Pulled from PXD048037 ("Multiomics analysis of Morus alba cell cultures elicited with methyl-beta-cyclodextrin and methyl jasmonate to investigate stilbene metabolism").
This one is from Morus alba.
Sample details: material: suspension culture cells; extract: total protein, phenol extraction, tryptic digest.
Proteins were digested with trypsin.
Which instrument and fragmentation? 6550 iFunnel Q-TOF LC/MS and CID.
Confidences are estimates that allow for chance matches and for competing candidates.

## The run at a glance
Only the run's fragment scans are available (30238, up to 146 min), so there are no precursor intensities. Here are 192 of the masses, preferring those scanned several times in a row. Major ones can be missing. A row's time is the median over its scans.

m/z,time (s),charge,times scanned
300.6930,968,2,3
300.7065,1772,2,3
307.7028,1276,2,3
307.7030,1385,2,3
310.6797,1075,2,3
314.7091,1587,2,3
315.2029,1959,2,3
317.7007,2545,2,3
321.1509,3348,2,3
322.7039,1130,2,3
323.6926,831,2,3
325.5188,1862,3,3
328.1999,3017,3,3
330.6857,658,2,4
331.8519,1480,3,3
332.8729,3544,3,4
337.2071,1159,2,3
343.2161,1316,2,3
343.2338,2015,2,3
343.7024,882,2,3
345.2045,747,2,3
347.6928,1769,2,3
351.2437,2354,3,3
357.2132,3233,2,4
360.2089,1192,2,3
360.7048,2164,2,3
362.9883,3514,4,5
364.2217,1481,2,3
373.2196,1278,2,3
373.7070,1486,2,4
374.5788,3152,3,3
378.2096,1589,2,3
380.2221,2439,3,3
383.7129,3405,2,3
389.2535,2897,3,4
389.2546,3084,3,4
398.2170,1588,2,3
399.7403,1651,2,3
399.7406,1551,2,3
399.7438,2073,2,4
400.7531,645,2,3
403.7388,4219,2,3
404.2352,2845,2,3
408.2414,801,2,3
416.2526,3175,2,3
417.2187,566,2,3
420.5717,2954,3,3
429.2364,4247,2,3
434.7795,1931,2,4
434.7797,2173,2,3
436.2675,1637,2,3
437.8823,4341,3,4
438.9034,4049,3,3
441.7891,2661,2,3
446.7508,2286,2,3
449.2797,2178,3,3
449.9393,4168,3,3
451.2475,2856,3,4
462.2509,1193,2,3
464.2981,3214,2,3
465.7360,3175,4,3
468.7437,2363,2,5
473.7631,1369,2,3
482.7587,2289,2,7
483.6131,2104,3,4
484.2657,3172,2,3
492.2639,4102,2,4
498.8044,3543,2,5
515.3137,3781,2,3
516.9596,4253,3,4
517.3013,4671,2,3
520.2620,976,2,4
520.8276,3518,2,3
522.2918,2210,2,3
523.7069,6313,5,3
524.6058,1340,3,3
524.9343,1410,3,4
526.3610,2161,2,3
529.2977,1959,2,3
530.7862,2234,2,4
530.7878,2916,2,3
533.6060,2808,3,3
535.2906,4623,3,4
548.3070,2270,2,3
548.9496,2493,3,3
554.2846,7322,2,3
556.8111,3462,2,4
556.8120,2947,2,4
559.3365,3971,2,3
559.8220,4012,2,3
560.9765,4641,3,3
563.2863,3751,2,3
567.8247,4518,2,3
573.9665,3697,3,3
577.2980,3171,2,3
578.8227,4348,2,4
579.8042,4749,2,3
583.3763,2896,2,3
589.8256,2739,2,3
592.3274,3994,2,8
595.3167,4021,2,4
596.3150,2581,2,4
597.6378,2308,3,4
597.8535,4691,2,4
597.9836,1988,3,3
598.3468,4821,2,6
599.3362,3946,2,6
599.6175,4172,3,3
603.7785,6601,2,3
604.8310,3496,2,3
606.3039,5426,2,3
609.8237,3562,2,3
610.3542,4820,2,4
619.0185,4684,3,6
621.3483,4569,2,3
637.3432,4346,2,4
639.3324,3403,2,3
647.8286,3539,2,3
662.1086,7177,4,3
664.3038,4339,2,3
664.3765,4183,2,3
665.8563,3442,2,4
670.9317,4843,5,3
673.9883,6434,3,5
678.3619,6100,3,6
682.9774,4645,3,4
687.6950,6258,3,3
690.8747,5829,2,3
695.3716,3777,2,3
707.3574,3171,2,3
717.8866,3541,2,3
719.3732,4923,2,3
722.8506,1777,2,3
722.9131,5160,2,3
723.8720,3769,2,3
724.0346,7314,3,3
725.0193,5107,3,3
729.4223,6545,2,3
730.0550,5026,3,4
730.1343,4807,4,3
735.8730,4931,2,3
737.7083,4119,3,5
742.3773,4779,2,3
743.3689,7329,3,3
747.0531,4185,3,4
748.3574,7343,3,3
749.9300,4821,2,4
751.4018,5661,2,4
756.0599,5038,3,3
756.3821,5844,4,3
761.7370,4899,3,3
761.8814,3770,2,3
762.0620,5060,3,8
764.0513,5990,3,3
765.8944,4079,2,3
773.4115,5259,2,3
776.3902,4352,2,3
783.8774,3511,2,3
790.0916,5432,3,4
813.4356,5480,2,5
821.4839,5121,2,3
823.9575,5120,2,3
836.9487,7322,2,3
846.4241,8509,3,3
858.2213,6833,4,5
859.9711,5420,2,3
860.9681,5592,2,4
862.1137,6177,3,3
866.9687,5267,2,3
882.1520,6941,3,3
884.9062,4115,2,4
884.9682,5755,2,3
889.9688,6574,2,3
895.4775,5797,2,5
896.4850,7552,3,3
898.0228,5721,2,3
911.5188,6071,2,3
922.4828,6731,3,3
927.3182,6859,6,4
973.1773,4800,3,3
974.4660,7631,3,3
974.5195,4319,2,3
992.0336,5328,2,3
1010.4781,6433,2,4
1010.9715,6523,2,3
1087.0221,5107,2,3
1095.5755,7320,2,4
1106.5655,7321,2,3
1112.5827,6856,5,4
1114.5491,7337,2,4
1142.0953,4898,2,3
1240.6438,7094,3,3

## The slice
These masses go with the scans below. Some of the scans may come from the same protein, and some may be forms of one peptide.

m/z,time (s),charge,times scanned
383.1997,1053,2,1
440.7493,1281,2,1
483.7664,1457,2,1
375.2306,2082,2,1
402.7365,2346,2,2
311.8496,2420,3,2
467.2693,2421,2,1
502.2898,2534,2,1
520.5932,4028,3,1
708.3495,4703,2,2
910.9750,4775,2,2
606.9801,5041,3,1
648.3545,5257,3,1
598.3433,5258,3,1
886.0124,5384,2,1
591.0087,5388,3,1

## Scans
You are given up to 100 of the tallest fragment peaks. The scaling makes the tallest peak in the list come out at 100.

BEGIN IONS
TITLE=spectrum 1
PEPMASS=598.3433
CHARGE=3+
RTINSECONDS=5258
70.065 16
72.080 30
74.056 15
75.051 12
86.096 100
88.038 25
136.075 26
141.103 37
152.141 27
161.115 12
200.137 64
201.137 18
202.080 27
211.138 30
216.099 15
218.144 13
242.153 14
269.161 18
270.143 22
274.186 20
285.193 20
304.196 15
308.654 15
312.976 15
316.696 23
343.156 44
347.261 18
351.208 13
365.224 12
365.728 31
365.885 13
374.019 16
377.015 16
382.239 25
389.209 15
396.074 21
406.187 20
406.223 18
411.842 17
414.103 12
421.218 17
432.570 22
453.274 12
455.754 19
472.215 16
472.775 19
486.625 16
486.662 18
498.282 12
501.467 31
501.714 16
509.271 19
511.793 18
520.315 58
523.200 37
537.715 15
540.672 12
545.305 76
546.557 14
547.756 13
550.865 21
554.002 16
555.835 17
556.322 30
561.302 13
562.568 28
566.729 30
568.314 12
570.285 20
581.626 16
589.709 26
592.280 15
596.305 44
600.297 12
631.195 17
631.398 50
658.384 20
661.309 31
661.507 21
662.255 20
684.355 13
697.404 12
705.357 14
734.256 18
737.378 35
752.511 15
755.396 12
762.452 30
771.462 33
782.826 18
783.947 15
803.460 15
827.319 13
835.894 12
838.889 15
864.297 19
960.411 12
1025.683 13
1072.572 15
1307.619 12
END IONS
Proposed peptide: NINEVLAPK(+43.01)LIGVDVR
Est. probability: 0.90
From: phosphopyruvate hydratase (L484_004312, W9SEQ1, Morus notabilis)
Peak identities:
- y2, 274.186
- y3, 389.209
- y5, 545.305
- y6, 658.384
- y7, 771.462
- y9 2+, 520.315
- y10 2+, 555.835
- b5, 570.285
- b9 2+, 511.793
- b10 2+, 568.314
- b7-NH3, 737.378
- a2, 200.137
- int(NEV), 343.156
- Imm-P, 70.065
- Imm-V, 72.080
- Imm-L/I, 86.096
- Imm-D, 88.038

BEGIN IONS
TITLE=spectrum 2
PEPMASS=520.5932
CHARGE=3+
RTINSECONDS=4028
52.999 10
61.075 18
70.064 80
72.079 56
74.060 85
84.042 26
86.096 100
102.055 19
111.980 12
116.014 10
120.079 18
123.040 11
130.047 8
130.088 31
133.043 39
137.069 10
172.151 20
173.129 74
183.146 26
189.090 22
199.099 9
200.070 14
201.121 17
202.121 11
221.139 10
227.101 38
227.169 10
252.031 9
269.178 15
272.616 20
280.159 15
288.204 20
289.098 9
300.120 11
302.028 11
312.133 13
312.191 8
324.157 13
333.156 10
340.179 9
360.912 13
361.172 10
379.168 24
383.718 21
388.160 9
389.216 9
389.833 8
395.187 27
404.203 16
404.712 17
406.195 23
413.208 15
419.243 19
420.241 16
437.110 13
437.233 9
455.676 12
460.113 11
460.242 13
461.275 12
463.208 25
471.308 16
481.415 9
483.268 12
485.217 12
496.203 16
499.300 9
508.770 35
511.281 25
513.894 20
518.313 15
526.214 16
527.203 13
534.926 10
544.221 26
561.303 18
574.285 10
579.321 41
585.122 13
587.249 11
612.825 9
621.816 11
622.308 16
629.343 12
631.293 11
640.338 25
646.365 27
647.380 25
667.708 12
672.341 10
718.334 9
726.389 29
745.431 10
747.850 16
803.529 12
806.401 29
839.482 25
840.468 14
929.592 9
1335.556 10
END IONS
Proposed peptide: ESTPEPLC(+57.02)QVMLR
Est. probability: 0.99
From: Lactoylglutathione lyase (L484_018049, W9R364, Morus notabilis)
Peak identities:
- y2, 288.204
- y3, 419.243
- y4, 518.313
- y5, 646.365
- y6, 806.401
- y7 2+, 460.242
- y8 2+, 508.770
- y10 2+, 621.816
- y11 2+, 672.341
- b5, 544.221
- y5-NH3, 629.343
- y6-NH3 2+, 395.187
- y10-H2O 2+, 612.825
- b3-H2O, 300.120
- b5-H2O, 526.214
- a1, 102.055
- a2, 189.090
- int(C(+57.02)QV), 388.160
- Imm-P, 70.064
- Imm-V, 72.079
- Imm-T, 74.060
- Imm-L/I, 86.096
- Imm-C(cam), 133.043

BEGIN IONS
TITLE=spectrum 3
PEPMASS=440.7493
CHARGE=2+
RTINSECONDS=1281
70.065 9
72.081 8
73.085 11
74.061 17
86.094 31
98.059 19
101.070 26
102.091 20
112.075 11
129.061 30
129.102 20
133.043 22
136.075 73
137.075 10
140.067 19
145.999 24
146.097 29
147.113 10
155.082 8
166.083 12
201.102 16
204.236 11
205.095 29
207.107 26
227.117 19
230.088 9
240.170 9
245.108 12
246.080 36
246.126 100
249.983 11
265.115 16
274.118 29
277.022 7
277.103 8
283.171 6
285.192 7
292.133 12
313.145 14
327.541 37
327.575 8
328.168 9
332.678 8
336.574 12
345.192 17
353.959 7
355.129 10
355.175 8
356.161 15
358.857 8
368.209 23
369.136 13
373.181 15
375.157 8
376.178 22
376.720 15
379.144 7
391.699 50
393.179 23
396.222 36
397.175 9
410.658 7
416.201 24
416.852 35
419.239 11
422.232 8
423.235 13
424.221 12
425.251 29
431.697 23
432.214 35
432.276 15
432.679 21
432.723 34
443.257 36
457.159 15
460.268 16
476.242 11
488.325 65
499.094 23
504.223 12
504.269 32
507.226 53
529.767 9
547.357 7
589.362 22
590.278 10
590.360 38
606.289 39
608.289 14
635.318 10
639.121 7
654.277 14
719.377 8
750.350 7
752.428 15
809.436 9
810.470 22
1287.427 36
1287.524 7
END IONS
Proposed peptide: AGYTGK(+43.01)IK
Est. probability: 0.80
Other possibilities: AGYTGKIK(+43.01) (0.05)
From: phosphopyruvate hydratase (L484_004312, W9SEQ1, Morus notabilis)
Peak identities, taking the likeliest candidate:
- y1, 147.113
- y4, 488.325
- y5, 589.362
- y6, 752.428
- y6 2+, 376.720
- y7, 809.436
- b3, 292.133
- b4, 393.179
- y1-H2O, 129.102
- y6-NH3 2+, 368.209
- y7-H2O 2+, 396.222
- b3-H2O, 274.118
- a2, 101.070
- Imm-T, 74.061
- Imm-L/I, 86.094
- Imm-Y, 136.075

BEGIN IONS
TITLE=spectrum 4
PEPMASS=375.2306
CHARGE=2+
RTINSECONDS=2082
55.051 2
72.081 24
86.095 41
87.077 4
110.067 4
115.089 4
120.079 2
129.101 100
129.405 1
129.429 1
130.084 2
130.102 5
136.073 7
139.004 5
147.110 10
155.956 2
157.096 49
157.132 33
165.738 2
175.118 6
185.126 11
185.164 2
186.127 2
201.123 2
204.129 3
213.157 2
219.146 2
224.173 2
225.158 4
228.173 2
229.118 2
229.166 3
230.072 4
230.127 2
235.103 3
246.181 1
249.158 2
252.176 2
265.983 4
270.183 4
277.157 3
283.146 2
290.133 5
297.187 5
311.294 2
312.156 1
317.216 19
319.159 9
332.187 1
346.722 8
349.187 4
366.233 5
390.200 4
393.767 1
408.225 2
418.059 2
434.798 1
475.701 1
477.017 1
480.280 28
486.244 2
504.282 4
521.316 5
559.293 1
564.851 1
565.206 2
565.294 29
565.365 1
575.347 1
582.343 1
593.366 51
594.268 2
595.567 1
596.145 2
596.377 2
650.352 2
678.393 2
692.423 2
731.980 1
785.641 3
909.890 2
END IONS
Proposed peptide: GVLYAVK
Est. probability: 0.99
From: phosphopyruvate hydratase (L484_004312, W9SEQ1, Morus notabilis)
Peak identities:
- y1, 147.110
- y2, 246.181
- y3, 317.216
- y4, 480.280
- y5, 593.366
- y5 2+, 297.187
- y6, 692.423
- y6 2+, 346.722
- b2, 157.096
- b3, 270.183
- b5, 504.282
- a2, 129.101
- precursor-H2O 2+, 366.233
- Imm-V, 72.081
- Imm-L/I, 86.095
- Imm-Y, 136.073

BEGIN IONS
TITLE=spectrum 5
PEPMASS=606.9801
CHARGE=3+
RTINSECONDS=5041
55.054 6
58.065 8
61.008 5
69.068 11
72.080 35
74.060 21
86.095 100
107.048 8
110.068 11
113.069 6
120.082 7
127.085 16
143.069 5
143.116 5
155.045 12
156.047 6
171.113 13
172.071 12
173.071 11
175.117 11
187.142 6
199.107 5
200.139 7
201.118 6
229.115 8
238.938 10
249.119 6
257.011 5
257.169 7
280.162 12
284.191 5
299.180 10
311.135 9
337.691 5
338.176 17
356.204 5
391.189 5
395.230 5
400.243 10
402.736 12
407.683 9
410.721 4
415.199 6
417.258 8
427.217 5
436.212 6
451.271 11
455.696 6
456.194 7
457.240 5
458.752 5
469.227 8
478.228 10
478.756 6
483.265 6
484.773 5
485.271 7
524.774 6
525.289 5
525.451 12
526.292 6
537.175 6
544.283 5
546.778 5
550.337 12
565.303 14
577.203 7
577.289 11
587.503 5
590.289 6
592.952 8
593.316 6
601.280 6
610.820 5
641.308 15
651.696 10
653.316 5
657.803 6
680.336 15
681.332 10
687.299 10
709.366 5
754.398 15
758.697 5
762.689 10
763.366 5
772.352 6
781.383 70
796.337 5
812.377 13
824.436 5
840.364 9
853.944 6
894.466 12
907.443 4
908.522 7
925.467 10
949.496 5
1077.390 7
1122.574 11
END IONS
Proposed peptide: GNPTVEVDLITDNLYR
Est. probability: 0.99
From: phosphopyruvate hydratase (L484_004312, W9SEQ1, Morus notabilis)
Peak identities:
- y1, 175.117
- y2, 338.176
- y3, 451.271
- y4, 565.303
- y5, 680.336
- y6, 781.383
- y6 2+, 391.189
- y7, 894.466
- y9, 1122.574
- y14 2+, 824.436
- b2, 172.071
- b8, 812.377
- b9, 925.467
- y6-H2O, 763.366
- b2-NH3, 155.045
- b9-H2O, 907.443
- int(PTVE), 427.217
- int(PTVEVD), 641.308
- Imm-V, 72.080
- Imm-T, 74.060
- Imm-L/I, 86.095

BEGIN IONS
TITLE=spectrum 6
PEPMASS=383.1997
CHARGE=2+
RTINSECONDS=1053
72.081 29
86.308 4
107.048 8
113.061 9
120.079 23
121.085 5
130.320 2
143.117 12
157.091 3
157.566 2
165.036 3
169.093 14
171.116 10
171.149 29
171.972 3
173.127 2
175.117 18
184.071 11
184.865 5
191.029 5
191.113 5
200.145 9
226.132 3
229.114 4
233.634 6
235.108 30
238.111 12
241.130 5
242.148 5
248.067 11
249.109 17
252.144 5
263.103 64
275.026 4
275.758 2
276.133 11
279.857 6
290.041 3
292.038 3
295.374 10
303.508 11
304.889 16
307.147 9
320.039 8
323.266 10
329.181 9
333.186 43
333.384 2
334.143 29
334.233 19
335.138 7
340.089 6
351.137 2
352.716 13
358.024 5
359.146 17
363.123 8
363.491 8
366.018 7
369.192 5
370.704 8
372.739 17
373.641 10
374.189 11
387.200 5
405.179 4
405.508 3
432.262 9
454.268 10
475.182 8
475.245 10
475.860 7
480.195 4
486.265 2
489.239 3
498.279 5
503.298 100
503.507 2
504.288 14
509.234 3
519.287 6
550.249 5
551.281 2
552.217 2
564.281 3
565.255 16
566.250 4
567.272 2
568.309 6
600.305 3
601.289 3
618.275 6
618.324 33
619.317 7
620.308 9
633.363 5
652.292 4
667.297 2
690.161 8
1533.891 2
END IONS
Proposed peptide: FDAVASR
Est. probability: 0.98
From: Peptidyl-prolyl cis-trans isomerase Pin1 (L484_026702, W9SN23, Morus notabilis)
Peak identities:
- y1, 175.117
- y3, 333.186
- y4, 432.262
- y5, 503.298
- y6, 618.324
- b2, 263.103
- b3, 334.143
- y5-NH3, 486.265
- y6-H2O, 600.305
- y6-NH3, 601.289
- a2, 235.108
- precursor-H2O 2+, 374.189
- Imm-V, 72.081
- Imm-F, 120.079
- Imm-F iso1, 121.085

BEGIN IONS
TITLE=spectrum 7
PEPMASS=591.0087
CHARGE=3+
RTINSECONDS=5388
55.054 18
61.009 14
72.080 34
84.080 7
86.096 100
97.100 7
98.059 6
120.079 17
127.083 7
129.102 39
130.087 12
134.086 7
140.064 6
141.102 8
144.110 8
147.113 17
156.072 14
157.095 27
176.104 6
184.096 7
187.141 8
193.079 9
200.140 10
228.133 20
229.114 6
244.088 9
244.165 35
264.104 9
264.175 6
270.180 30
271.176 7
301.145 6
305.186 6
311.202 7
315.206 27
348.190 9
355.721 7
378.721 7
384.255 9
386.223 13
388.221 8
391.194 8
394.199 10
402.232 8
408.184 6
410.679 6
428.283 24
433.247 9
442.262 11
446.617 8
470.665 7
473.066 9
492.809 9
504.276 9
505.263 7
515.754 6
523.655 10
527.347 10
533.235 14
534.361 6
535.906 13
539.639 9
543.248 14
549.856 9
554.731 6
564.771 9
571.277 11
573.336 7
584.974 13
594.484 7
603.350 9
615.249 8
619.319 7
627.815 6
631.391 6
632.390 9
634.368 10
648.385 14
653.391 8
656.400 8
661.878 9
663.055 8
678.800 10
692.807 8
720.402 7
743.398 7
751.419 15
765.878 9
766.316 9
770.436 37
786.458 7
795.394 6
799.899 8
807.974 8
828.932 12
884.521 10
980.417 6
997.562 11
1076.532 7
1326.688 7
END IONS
Relative to scan 4, this peptide measures about 1021.56 Da heavier. Recurring here: scan 4's b2, b3, b5 and y1. Moved by the same mass, divided by the ion's charge: scan 4's y5 2+ to 807.974 (y14 2+ here).
Proposed peptide: GVLYAVK(+43.01)NINEVLAPK
Est. probability: 0.85
From: phosphopyruvate hydratase (L484_004312, W9SEQ1, Morus notabilis)
Peak identities:
- y1, 147.113
- y2, 244.165
- y3, 315.206
- y4, 428.283
- y5, 527.347
- y6, 656.400
- y7, 770.436
- y8 2+, 442.262
- y9, 997.562
- y11 2+, 634.368
- y13 2+, 751.419
- y14 2+, 807.974
- b2, 157.095
- b3, 270.180
- b4, 433.247
- b5, 504.276
- b6, 603.350
- y1-NH3, 130.087
- b7-H2O 2+, 378.721
- b12-NH3, 1326.688
- b13-NH3 2+, 720.402
- a2, 129.102
- int(NI-CO), 200.140
- int(NI), 228.133
- int(VK(+43.01)), 271.176
- int(LYA), 348.190
- Imm-V, 72.080
- Imm-K-NH3, 84.080
- Imm-L/I, 86.096

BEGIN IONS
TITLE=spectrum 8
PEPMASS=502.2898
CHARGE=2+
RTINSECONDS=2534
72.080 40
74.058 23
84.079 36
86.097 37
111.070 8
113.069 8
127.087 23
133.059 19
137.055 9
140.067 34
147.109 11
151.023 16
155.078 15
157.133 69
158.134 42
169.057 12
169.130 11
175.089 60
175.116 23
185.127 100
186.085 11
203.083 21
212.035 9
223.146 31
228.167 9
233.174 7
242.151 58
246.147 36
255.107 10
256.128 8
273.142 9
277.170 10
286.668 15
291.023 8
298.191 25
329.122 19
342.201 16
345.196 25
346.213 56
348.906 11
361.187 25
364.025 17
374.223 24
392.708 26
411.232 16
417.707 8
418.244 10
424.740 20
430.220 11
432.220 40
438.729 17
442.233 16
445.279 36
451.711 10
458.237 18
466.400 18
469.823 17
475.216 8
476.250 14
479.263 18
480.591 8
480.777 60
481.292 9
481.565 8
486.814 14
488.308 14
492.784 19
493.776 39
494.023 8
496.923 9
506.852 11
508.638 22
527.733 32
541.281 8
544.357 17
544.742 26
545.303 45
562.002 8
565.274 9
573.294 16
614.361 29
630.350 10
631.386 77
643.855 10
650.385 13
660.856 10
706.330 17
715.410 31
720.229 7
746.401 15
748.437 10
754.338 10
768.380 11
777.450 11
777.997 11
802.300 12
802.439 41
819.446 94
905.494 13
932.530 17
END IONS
Proposed peptide: ALGMSVVK(+43.01)R
Est. probability: 0.90
From: Lactoylglutathione lyase (L484_018049, W9R364, Morus notabilis)
Peak identities:
- y1, 175.116
- y4, 544.357
- y5, 631.386
- y7, 819.446
- y8, 932.530
- b2, 185.127
- b3, 242.151
- y5-NH3, 614.361
- b6-H2O, 541.281
- a2, 157.133
- precursor-NH3 2+, 493.776
- Imm-V, 72.080
- Imm-L/I, 86.097

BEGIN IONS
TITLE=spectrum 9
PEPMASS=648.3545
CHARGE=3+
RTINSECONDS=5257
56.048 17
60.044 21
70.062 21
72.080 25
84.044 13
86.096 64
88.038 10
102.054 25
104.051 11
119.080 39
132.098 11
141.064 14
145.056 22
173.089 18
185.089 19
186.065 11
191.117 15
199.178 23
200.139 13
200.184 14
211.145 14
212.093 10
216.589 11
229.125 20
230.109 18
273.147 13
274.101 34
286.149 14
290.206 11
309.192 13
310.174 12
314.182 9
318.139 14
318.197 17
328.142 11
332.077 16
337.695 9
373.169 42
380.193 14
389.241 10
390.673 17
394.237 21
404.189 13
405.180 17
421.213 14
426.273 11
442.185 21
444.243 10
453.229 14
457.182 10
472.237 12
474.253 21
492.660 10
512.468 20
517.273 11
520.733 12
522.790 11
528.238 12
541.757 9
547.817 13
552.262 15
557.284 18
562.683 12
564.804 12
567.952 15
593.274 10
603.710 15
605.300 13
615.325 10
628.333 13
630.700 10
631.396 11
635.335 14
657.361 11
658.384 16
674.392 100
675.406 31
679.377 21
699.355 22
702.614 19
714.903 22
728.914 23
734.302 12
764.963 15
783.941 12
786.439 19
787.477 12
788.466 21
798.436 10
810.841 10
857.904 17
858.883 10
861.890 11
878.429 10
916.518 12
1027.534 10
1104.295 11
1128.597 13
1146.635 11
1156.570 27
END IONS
Proposed peptide: SGEVVNLVTQELGGK(+43.01)ITR
Est. probability: 0.90
From: Lactoylglutathione lyase (L484_018049, W9R364, Morus notabilis)
Peak identities:
- y3, 389.241
- y5 2+, 309.192
- y6, 674.392
- y6 2+, 337.695
- y7, 787.477
- y7 2+, 394.237
- y8, 916.518
- y9 2+, 522.790
- y12 2+, 679.377
- b3, 274.101
- b4, 373.169
- b5, 472.237
- b7, 699.355
- b8, 798.436
- b10, 1027.534
- b11, 1156.570
- y6-NH3, 657.361
- y10-NH3, 1128.597
- y10-NH3 2+, 564.804
- a1, 60.044
- a5, 444.243
- int(GGK(+43.01)), 286.149
- Imm-V, 72.080
- Imm-E-H2O, 84.044
- Imm-L/I, 86.096
- Imm-E, 102.054

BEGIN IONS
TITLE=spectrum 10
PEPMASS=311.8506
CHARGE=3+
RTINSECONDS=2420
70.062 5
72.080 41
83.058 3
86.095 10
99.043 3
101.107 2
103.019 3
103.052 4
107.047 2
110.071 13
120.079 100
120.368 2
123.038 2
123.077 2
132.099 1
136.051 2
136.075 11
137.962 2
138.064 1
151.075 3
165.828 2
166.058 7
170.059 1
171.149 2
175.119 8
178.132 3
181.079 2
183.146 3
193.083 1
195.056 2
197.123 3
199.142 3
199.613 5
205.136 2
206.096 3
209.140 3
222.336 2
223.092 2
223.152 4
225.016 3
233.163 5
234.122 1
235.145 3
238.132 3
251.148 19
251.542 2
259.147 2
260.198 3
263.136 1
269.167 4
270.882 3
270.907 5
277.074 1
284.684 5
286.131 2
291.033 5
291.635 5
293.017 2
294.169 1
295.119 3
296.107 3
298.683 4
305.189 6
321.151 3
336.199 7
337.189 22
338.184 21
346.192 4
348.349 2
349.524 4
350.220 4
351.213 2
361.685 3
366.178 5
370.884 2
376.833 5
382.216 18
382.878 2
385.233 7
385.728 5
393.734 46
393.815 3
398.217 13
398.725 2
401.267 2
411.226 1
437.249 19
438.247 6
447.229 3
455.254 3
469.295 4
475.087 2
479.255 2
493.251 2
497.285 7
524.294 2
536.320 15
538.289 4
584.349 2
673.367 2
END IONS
Proposed peptide: FLHVVYR
Est. probability: 0.99
From: Lactoylglutathione lyase (L484_018049, W9R364, Morus notabilis)
Peak identities:
- y1, 175.119
- y2, 338.184
- y3, 437.249
- y4, 536.320
- y5, 673.367
- y5 2+, 337.189
- y6 2+, 393.734
- b3, 398.217
- b3 2+, 199.613
- b4, 497.285
- b5 2+, 298.683
- y2-NH3, 321.151
- a2, 233.163
- a4, 469.295
- int(VV-CO), 171.149
- int(VV), 199.142
- int(VY-CO), 235.145
- int(LH), 251.148
- int(VY), 263.136
- int(LHV), 350.220
- Imm-V, 72.080
- Imm-L/I, 86.095
- Imm-H, 110.071
- Imm-F, 120.079
- Imm-Y, 136.075

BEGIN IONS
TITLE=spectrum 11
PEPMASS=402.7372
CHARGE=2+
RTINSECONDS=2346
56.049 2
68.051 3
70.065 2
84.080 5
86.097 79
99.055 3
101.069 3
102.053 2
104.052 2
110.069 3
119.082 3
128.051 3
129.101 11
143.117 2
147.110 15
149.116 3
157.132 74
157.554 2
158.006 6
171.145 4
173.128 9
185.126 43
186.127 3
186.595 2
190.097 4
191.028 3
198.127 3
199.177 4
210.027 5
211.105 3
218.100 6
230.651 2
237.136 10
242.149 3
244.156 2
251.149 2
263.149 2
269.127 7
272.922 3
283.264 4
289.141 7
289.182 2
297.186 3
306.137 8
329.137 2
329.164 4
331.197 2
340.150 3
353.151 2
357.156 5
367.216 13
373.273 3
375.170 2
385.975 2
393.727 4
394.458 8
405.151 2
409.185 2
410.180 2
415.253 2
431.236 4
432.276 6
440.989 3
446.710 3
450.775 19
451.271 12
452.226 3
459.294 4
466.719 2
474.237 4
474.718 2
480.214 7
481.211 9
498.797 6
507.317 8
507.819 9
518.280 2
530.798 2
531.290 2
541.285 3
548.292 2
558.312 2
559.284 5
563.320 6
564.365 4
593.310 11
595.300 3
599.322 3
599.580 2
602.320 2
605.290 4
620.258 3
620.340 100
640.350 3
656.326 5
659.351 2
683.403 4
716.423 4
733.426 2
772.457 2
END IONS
Relative to scan 8, the neutral mass is about 199.11 Da lighter. Recurring here: that scan's b2 and b3. Moved by the same mass: scan 8's y5 to 432.276 (y4 here), y7 to 620.340 (y6 here), y8 to 733.426 (y7 here).
Proposed peptide: ALGMSVVK
Est. probability: 0.98
From: Lactoylglutathione lyase (L484_018049, W9R364, Morus notabilis)
Peak identities:
- y1, 147.110
- y4, 432.276
- y5, 563.320
- y6, 620.340
- y7, 733.426
- y7 2+, 367.216
- b2, 185.126
- b3, 242.149
- b6, 559.284
- y1-H2O, 129.101
- y4-NH3, 415.253
- y6-H2O, 602.320
- b6-H2O, 541.285
- b7-H2O, 640.350
- a2, 157.132
- a6, 531.290
- precursor-H2O 2+, 393.727
- int(GMSV), 375.170
- Imm-K-NH3, 84.080
- Imm-L/I, 86.097
- Imm-M, 104.052

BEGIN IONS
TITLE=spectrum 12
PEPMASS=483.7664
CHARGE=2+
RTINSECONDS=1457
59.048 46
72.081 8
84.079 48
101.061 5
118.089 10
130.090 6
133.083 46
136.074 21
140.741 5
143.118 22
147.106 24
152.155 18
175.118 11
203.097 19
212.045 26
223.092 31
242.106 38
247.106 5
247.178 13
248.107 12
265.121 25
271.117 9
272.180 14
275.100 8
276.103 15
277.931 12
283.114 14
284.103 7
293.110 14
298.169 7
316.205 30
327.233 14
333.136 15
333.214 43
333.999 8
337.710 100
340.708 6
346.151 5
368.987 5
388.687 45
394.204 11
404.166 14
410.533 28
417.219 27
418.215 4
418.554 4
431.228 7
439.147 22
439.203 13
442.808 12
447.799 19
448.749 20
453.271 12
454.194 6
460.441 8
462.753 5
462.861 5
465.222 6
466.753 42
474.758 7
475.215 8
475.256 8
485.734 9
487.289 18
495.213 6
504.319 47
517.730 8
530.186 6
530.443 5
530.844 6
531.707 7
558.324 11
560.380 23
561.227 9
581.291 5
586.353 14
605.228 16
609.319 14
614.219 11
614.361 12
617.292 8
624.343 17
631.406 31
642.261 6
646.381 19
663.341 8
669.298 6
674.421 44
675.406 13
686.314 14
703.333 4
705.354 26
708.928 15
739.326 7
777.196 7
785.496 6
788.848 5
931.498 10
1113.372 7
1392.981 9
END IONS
Proposed peptide: unknown

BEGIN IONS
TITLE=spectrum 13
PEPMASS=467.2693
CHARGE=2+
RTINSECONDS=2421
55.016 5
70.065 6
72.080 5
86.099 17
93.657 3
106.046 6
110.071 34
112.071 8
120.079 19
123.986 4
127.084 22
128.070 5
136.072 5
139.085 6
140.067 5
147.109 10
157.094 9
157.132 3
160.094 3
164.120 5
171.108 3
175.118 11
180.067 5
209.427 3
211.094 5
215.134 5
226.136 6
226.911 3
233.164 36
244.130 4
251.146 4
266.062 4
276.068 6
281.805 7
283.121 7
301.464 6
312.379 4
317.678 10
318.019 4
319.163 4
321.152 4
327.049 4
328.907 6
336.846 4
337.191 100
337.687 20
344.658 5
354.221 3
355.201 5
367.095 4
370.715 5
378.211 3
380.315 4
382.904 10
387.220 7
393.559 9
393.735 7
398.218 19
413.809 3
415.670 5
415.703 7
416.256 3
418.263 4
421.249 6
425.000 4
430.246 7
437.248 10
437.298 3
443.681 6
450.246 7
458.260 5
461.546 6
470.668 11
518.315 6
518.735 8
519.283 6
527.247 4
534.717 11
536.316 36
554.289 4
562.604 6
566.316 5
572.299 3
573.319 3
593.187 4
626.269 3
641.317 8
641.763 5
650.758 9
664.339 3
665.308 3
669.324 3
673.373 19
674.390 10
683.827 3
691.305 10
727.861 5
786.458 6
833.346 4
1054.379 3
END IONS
Same neutral mass as scan 10, in a different charge state and at about the same time. Shared peaks include that scan's b3, y1, y3, y4, y5, y5 2+ and y6 2+.
Proposed peptide: FLHVVYR
Est. probability: 0.95
From: Lactoylglutathione lyase (L484_018049, W9R364, Morus notabilis)
Peak identities:
- y1, 175.118
- y3, 437.248
- y4, 536.316
- y5, 673.373
- y5 2+, 337.191
- y6, 786.458
- y6 2+, 393.735
- b3, 398.218
- y2-NH3, 321.152
- a2, 233.164
- precursor-H2O 2+, 458.260
- Imm-V, 72.080
- Imm-H, 110.071
- Imm-F, 120.079

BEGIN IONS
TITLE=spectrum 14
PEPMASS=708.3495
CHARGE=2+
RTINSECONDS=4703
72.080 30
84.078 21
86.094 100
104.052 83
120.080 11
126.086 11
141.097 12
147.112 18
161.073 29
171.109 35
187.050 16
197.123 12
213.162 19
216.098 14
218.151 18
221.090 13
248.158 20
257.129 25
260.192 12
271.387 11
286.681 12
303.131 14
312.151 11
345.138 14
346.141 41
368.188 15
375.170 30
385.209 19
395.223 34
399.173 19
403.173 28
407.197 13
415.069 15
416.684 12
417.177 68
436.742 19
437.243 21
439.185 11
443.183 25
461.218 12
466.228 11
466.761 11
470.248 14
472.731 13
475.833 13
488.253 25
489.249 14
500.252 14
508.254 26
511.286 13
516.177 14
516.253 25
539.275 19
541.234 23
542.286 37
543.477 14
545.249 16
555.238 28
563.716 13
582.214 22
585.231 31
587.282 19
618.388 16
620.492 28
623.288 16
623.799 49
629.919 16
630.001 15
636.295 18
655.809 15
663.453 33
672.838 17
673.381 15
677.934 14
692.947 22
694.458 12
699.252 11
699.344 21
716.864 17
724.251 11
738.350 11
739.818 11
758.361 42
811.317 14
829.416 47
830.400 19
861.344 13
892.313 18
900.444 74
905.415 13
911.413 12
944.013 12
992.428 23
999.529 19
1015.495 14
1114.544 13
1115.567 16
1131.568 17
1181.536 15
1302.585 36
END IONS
Proposed peptide: IGMDVAASEFFTK
Est. probability: 0.99
From: phosphopyruvate hydratase (L484_004312, W9SEQ1, Morus notabilis)
Peak identities:
- y1, 147.112
- y2, 248.158
- y3, 395.223
- y4, 542.286
- y6, 758.361
- y7, 829.416
- y8, 900.444
- y9, 999.529
- y9 2+, 500.252
- y10, 1114.544
- y11 2+, 623.288
- y12, 1302.585
- b2, 171.109
- b4, 417.177
- b5, 516.253
- b6, 587.282
- b4-H2O, 399.173
- a5, 488.253
- precursor-H2O 2+, 699.344
- int(MDV), 346.141
- Imm-V, 72.080
- Imm-L/I, 86.094
- Imm-M, 104.052
- Imm-F, 120.080

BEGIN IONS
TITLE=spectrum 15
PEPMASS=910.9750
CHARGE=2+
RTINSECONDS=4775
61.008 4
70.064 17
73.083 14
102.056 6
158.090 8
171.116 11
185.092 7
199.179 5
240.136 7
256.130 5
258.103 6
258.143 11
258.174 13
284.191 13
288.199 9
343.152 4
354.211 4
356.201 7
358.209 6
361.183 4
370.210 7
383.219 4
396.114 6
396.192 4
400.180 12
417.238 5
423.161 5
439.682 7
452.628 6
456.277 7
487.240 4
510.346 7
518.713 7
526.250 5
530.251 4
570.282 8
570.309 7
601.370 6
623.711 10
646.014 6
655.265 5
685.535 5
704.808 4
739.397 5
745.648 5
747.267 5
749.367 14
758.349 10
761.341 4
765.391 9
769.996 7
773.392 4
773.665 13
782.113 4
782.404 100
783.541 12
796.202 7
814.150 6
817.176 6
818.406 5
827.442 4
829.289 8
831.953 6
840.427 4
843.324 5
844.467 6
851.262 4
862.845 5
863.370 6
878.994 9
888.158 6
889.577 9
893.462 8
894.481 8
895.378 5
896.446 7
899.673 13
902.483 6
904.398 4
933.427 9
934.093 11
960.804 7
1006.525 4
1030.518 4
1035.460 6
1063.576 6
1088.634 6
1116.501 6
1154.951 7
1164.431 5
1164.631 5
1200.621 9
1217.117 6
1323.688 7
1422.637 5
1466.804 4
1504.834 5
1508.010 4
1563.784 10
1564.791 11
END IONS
Proposed peptide: SAVPSGASTGIYEALELR
Est. probability: 0.99
From: phosphopyruvate hydratase (L484_004312, W9SEQ1, Morus notabilis)
Peak identities:
- y2, 288.199
- y3, 417.238
- y5, 601.370
- y7, 893.462
- y9, 1063.576
- y10, 1164.631
- y15, 1563.784
- y15 2+, 782.404
- y16 2+, 831.953
- b3, 258.143
- b7, 570.282
- b9, 758.349
- y1-NH3, 158.090
- y15-H2O 2+, 773.392
- b3-H2O, 240.136
- int(PSGAS), 400.180
- Imm-P, 70.064
- y15 iso1, 1564.791

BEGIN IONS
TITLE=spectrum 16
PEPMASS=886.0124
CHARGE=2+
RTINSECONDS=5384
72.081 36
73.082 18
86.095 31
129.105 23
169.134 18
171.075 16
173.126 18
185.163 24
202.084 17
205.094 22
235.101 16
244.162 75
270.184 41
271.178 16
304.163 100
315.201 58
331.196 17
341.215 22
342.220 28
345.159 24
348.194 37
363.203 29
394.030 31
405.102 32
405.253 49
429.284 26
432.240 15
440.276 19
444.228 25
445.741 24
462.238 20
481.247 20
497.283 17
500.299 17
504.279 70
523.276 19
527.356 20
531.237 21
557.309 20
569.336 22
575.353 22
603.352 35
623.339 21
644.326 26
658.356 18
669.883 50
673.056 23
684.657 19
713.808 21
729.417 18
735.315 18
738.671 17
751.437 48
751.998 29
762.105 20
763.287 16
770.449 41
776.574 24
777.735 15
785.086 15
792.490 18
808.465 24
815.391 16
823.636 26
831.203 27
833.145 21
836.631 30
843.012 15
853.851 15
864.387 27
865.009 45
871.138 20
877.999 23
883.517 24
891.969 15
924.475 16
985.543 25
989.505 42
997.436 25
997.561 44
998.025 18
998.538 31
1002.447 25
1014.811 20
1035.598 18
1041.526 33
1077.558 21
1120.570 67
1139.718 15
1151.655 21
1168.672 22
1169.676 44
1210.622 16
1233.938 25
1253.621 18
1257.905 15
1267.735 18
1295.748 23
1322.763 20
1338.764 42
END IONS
The same neutral mass as scan 7, in a different charge state and at about the same time. Recurring here: scan 7's b3, b5, b6, y2, y3, y5, y7 and y9.
Proposed peptide: GVLYAVK(+43.01)NINEVLAPK
Est. probability: 0.90
From: phosphopyruvate hydratase (L484_004312, W9SEQ1, Morus notabilis)
Peak identities:
- y2, 244.162
- y3, 315.201
- y5, 527.356
- y7, 770.449
- y8, 883.517
- y9, 997.561
- y10, 1168.672
- y11, 1267.735
- y12, 1338.764
- y12 2+, 669.883
- y13 2+, 751.437
- b3, 270.184
- b5, 504.279
- b6, 603.352
- y10-NH3, 1151.655
- a6, 575.353
- Imm-V, 72.081
- Imm-L/I, 86.095

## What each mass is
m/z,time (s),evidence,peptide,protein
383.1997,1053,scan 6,FDAVASR,Peptidyl-prolyl cis-trans isomerase Pin1 (W9SN23)
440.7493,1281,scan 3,AGYTGK(+43.01)IK (site uncertain),phosphopyruvate hydratase (W9SEQ1)
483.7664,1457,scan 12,unknown,-
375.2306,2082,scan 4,GVLYAVK,phosphopyruvate hydratase (W9SEQ1)
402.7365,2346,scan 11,ALGMSVVK,Lactoylglutathione lyase (W9R364)
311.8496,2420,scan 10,FLHVVYR,Lactoylglutathione lyase (W9R364)
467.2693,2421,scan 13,FLHVVYR,Lactoylglutathione lyase (W9R364)
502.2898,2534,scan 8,ALGMSVVK(+43.01)R,Lactoylglutathione lyase (W9R364)
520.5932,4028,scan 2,ESTPEPLC(+57.02)QVMLR,Lactoylglutathione lyase (W9R364)
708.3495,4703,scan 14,IGMDVAASEFFTK,phosphopyruvate hydratase (W9SEQ1)
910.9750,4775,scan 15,SAVPSGASTGIYEALELR,phosphopyruvate hydratase (W9SEQ1)
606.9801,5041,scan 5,GNPTVEVDLITDNLYR,phosphopyruvate hydratase (W9SEQ1)
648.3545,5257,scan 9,SGEVVNLVTQELGGK(+43.01)ITR,Lactoylglutathione lyase (W9R364)
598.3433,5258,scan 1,NINEVLAPK(+43.01)LIGVDVR,phosphopyruvate hydratase (W9SEQ1)
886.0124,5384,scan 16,GVLYAVK(+43.01)NINEVLAPK,phosphopyruvate hydratase (W9SEQ1)
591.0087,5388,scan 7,GVLYAVK(+43.01)NINEVLAPK,phosphopyruvate hydratase (W9SEQ1)

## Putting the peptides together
- Scans 1, 3, 4, 5, 7, 14, 15 and 16: 7 peptides of phosphopyruvate hydratase (L484_004312, W9SEQ1, Morus notabilis). These scans cover residues 80-113, 124-146 and 295-315 of its 538 residues.
- Scans 2, 8, 9, 10, 11 and 13: 5 peptides of Lactoylglutathione lyase (L484_018049, W9R364, Morus notabilis). These scans cover residues 27-33, 151-163, 177-185 and 239-256 of its 295 residues.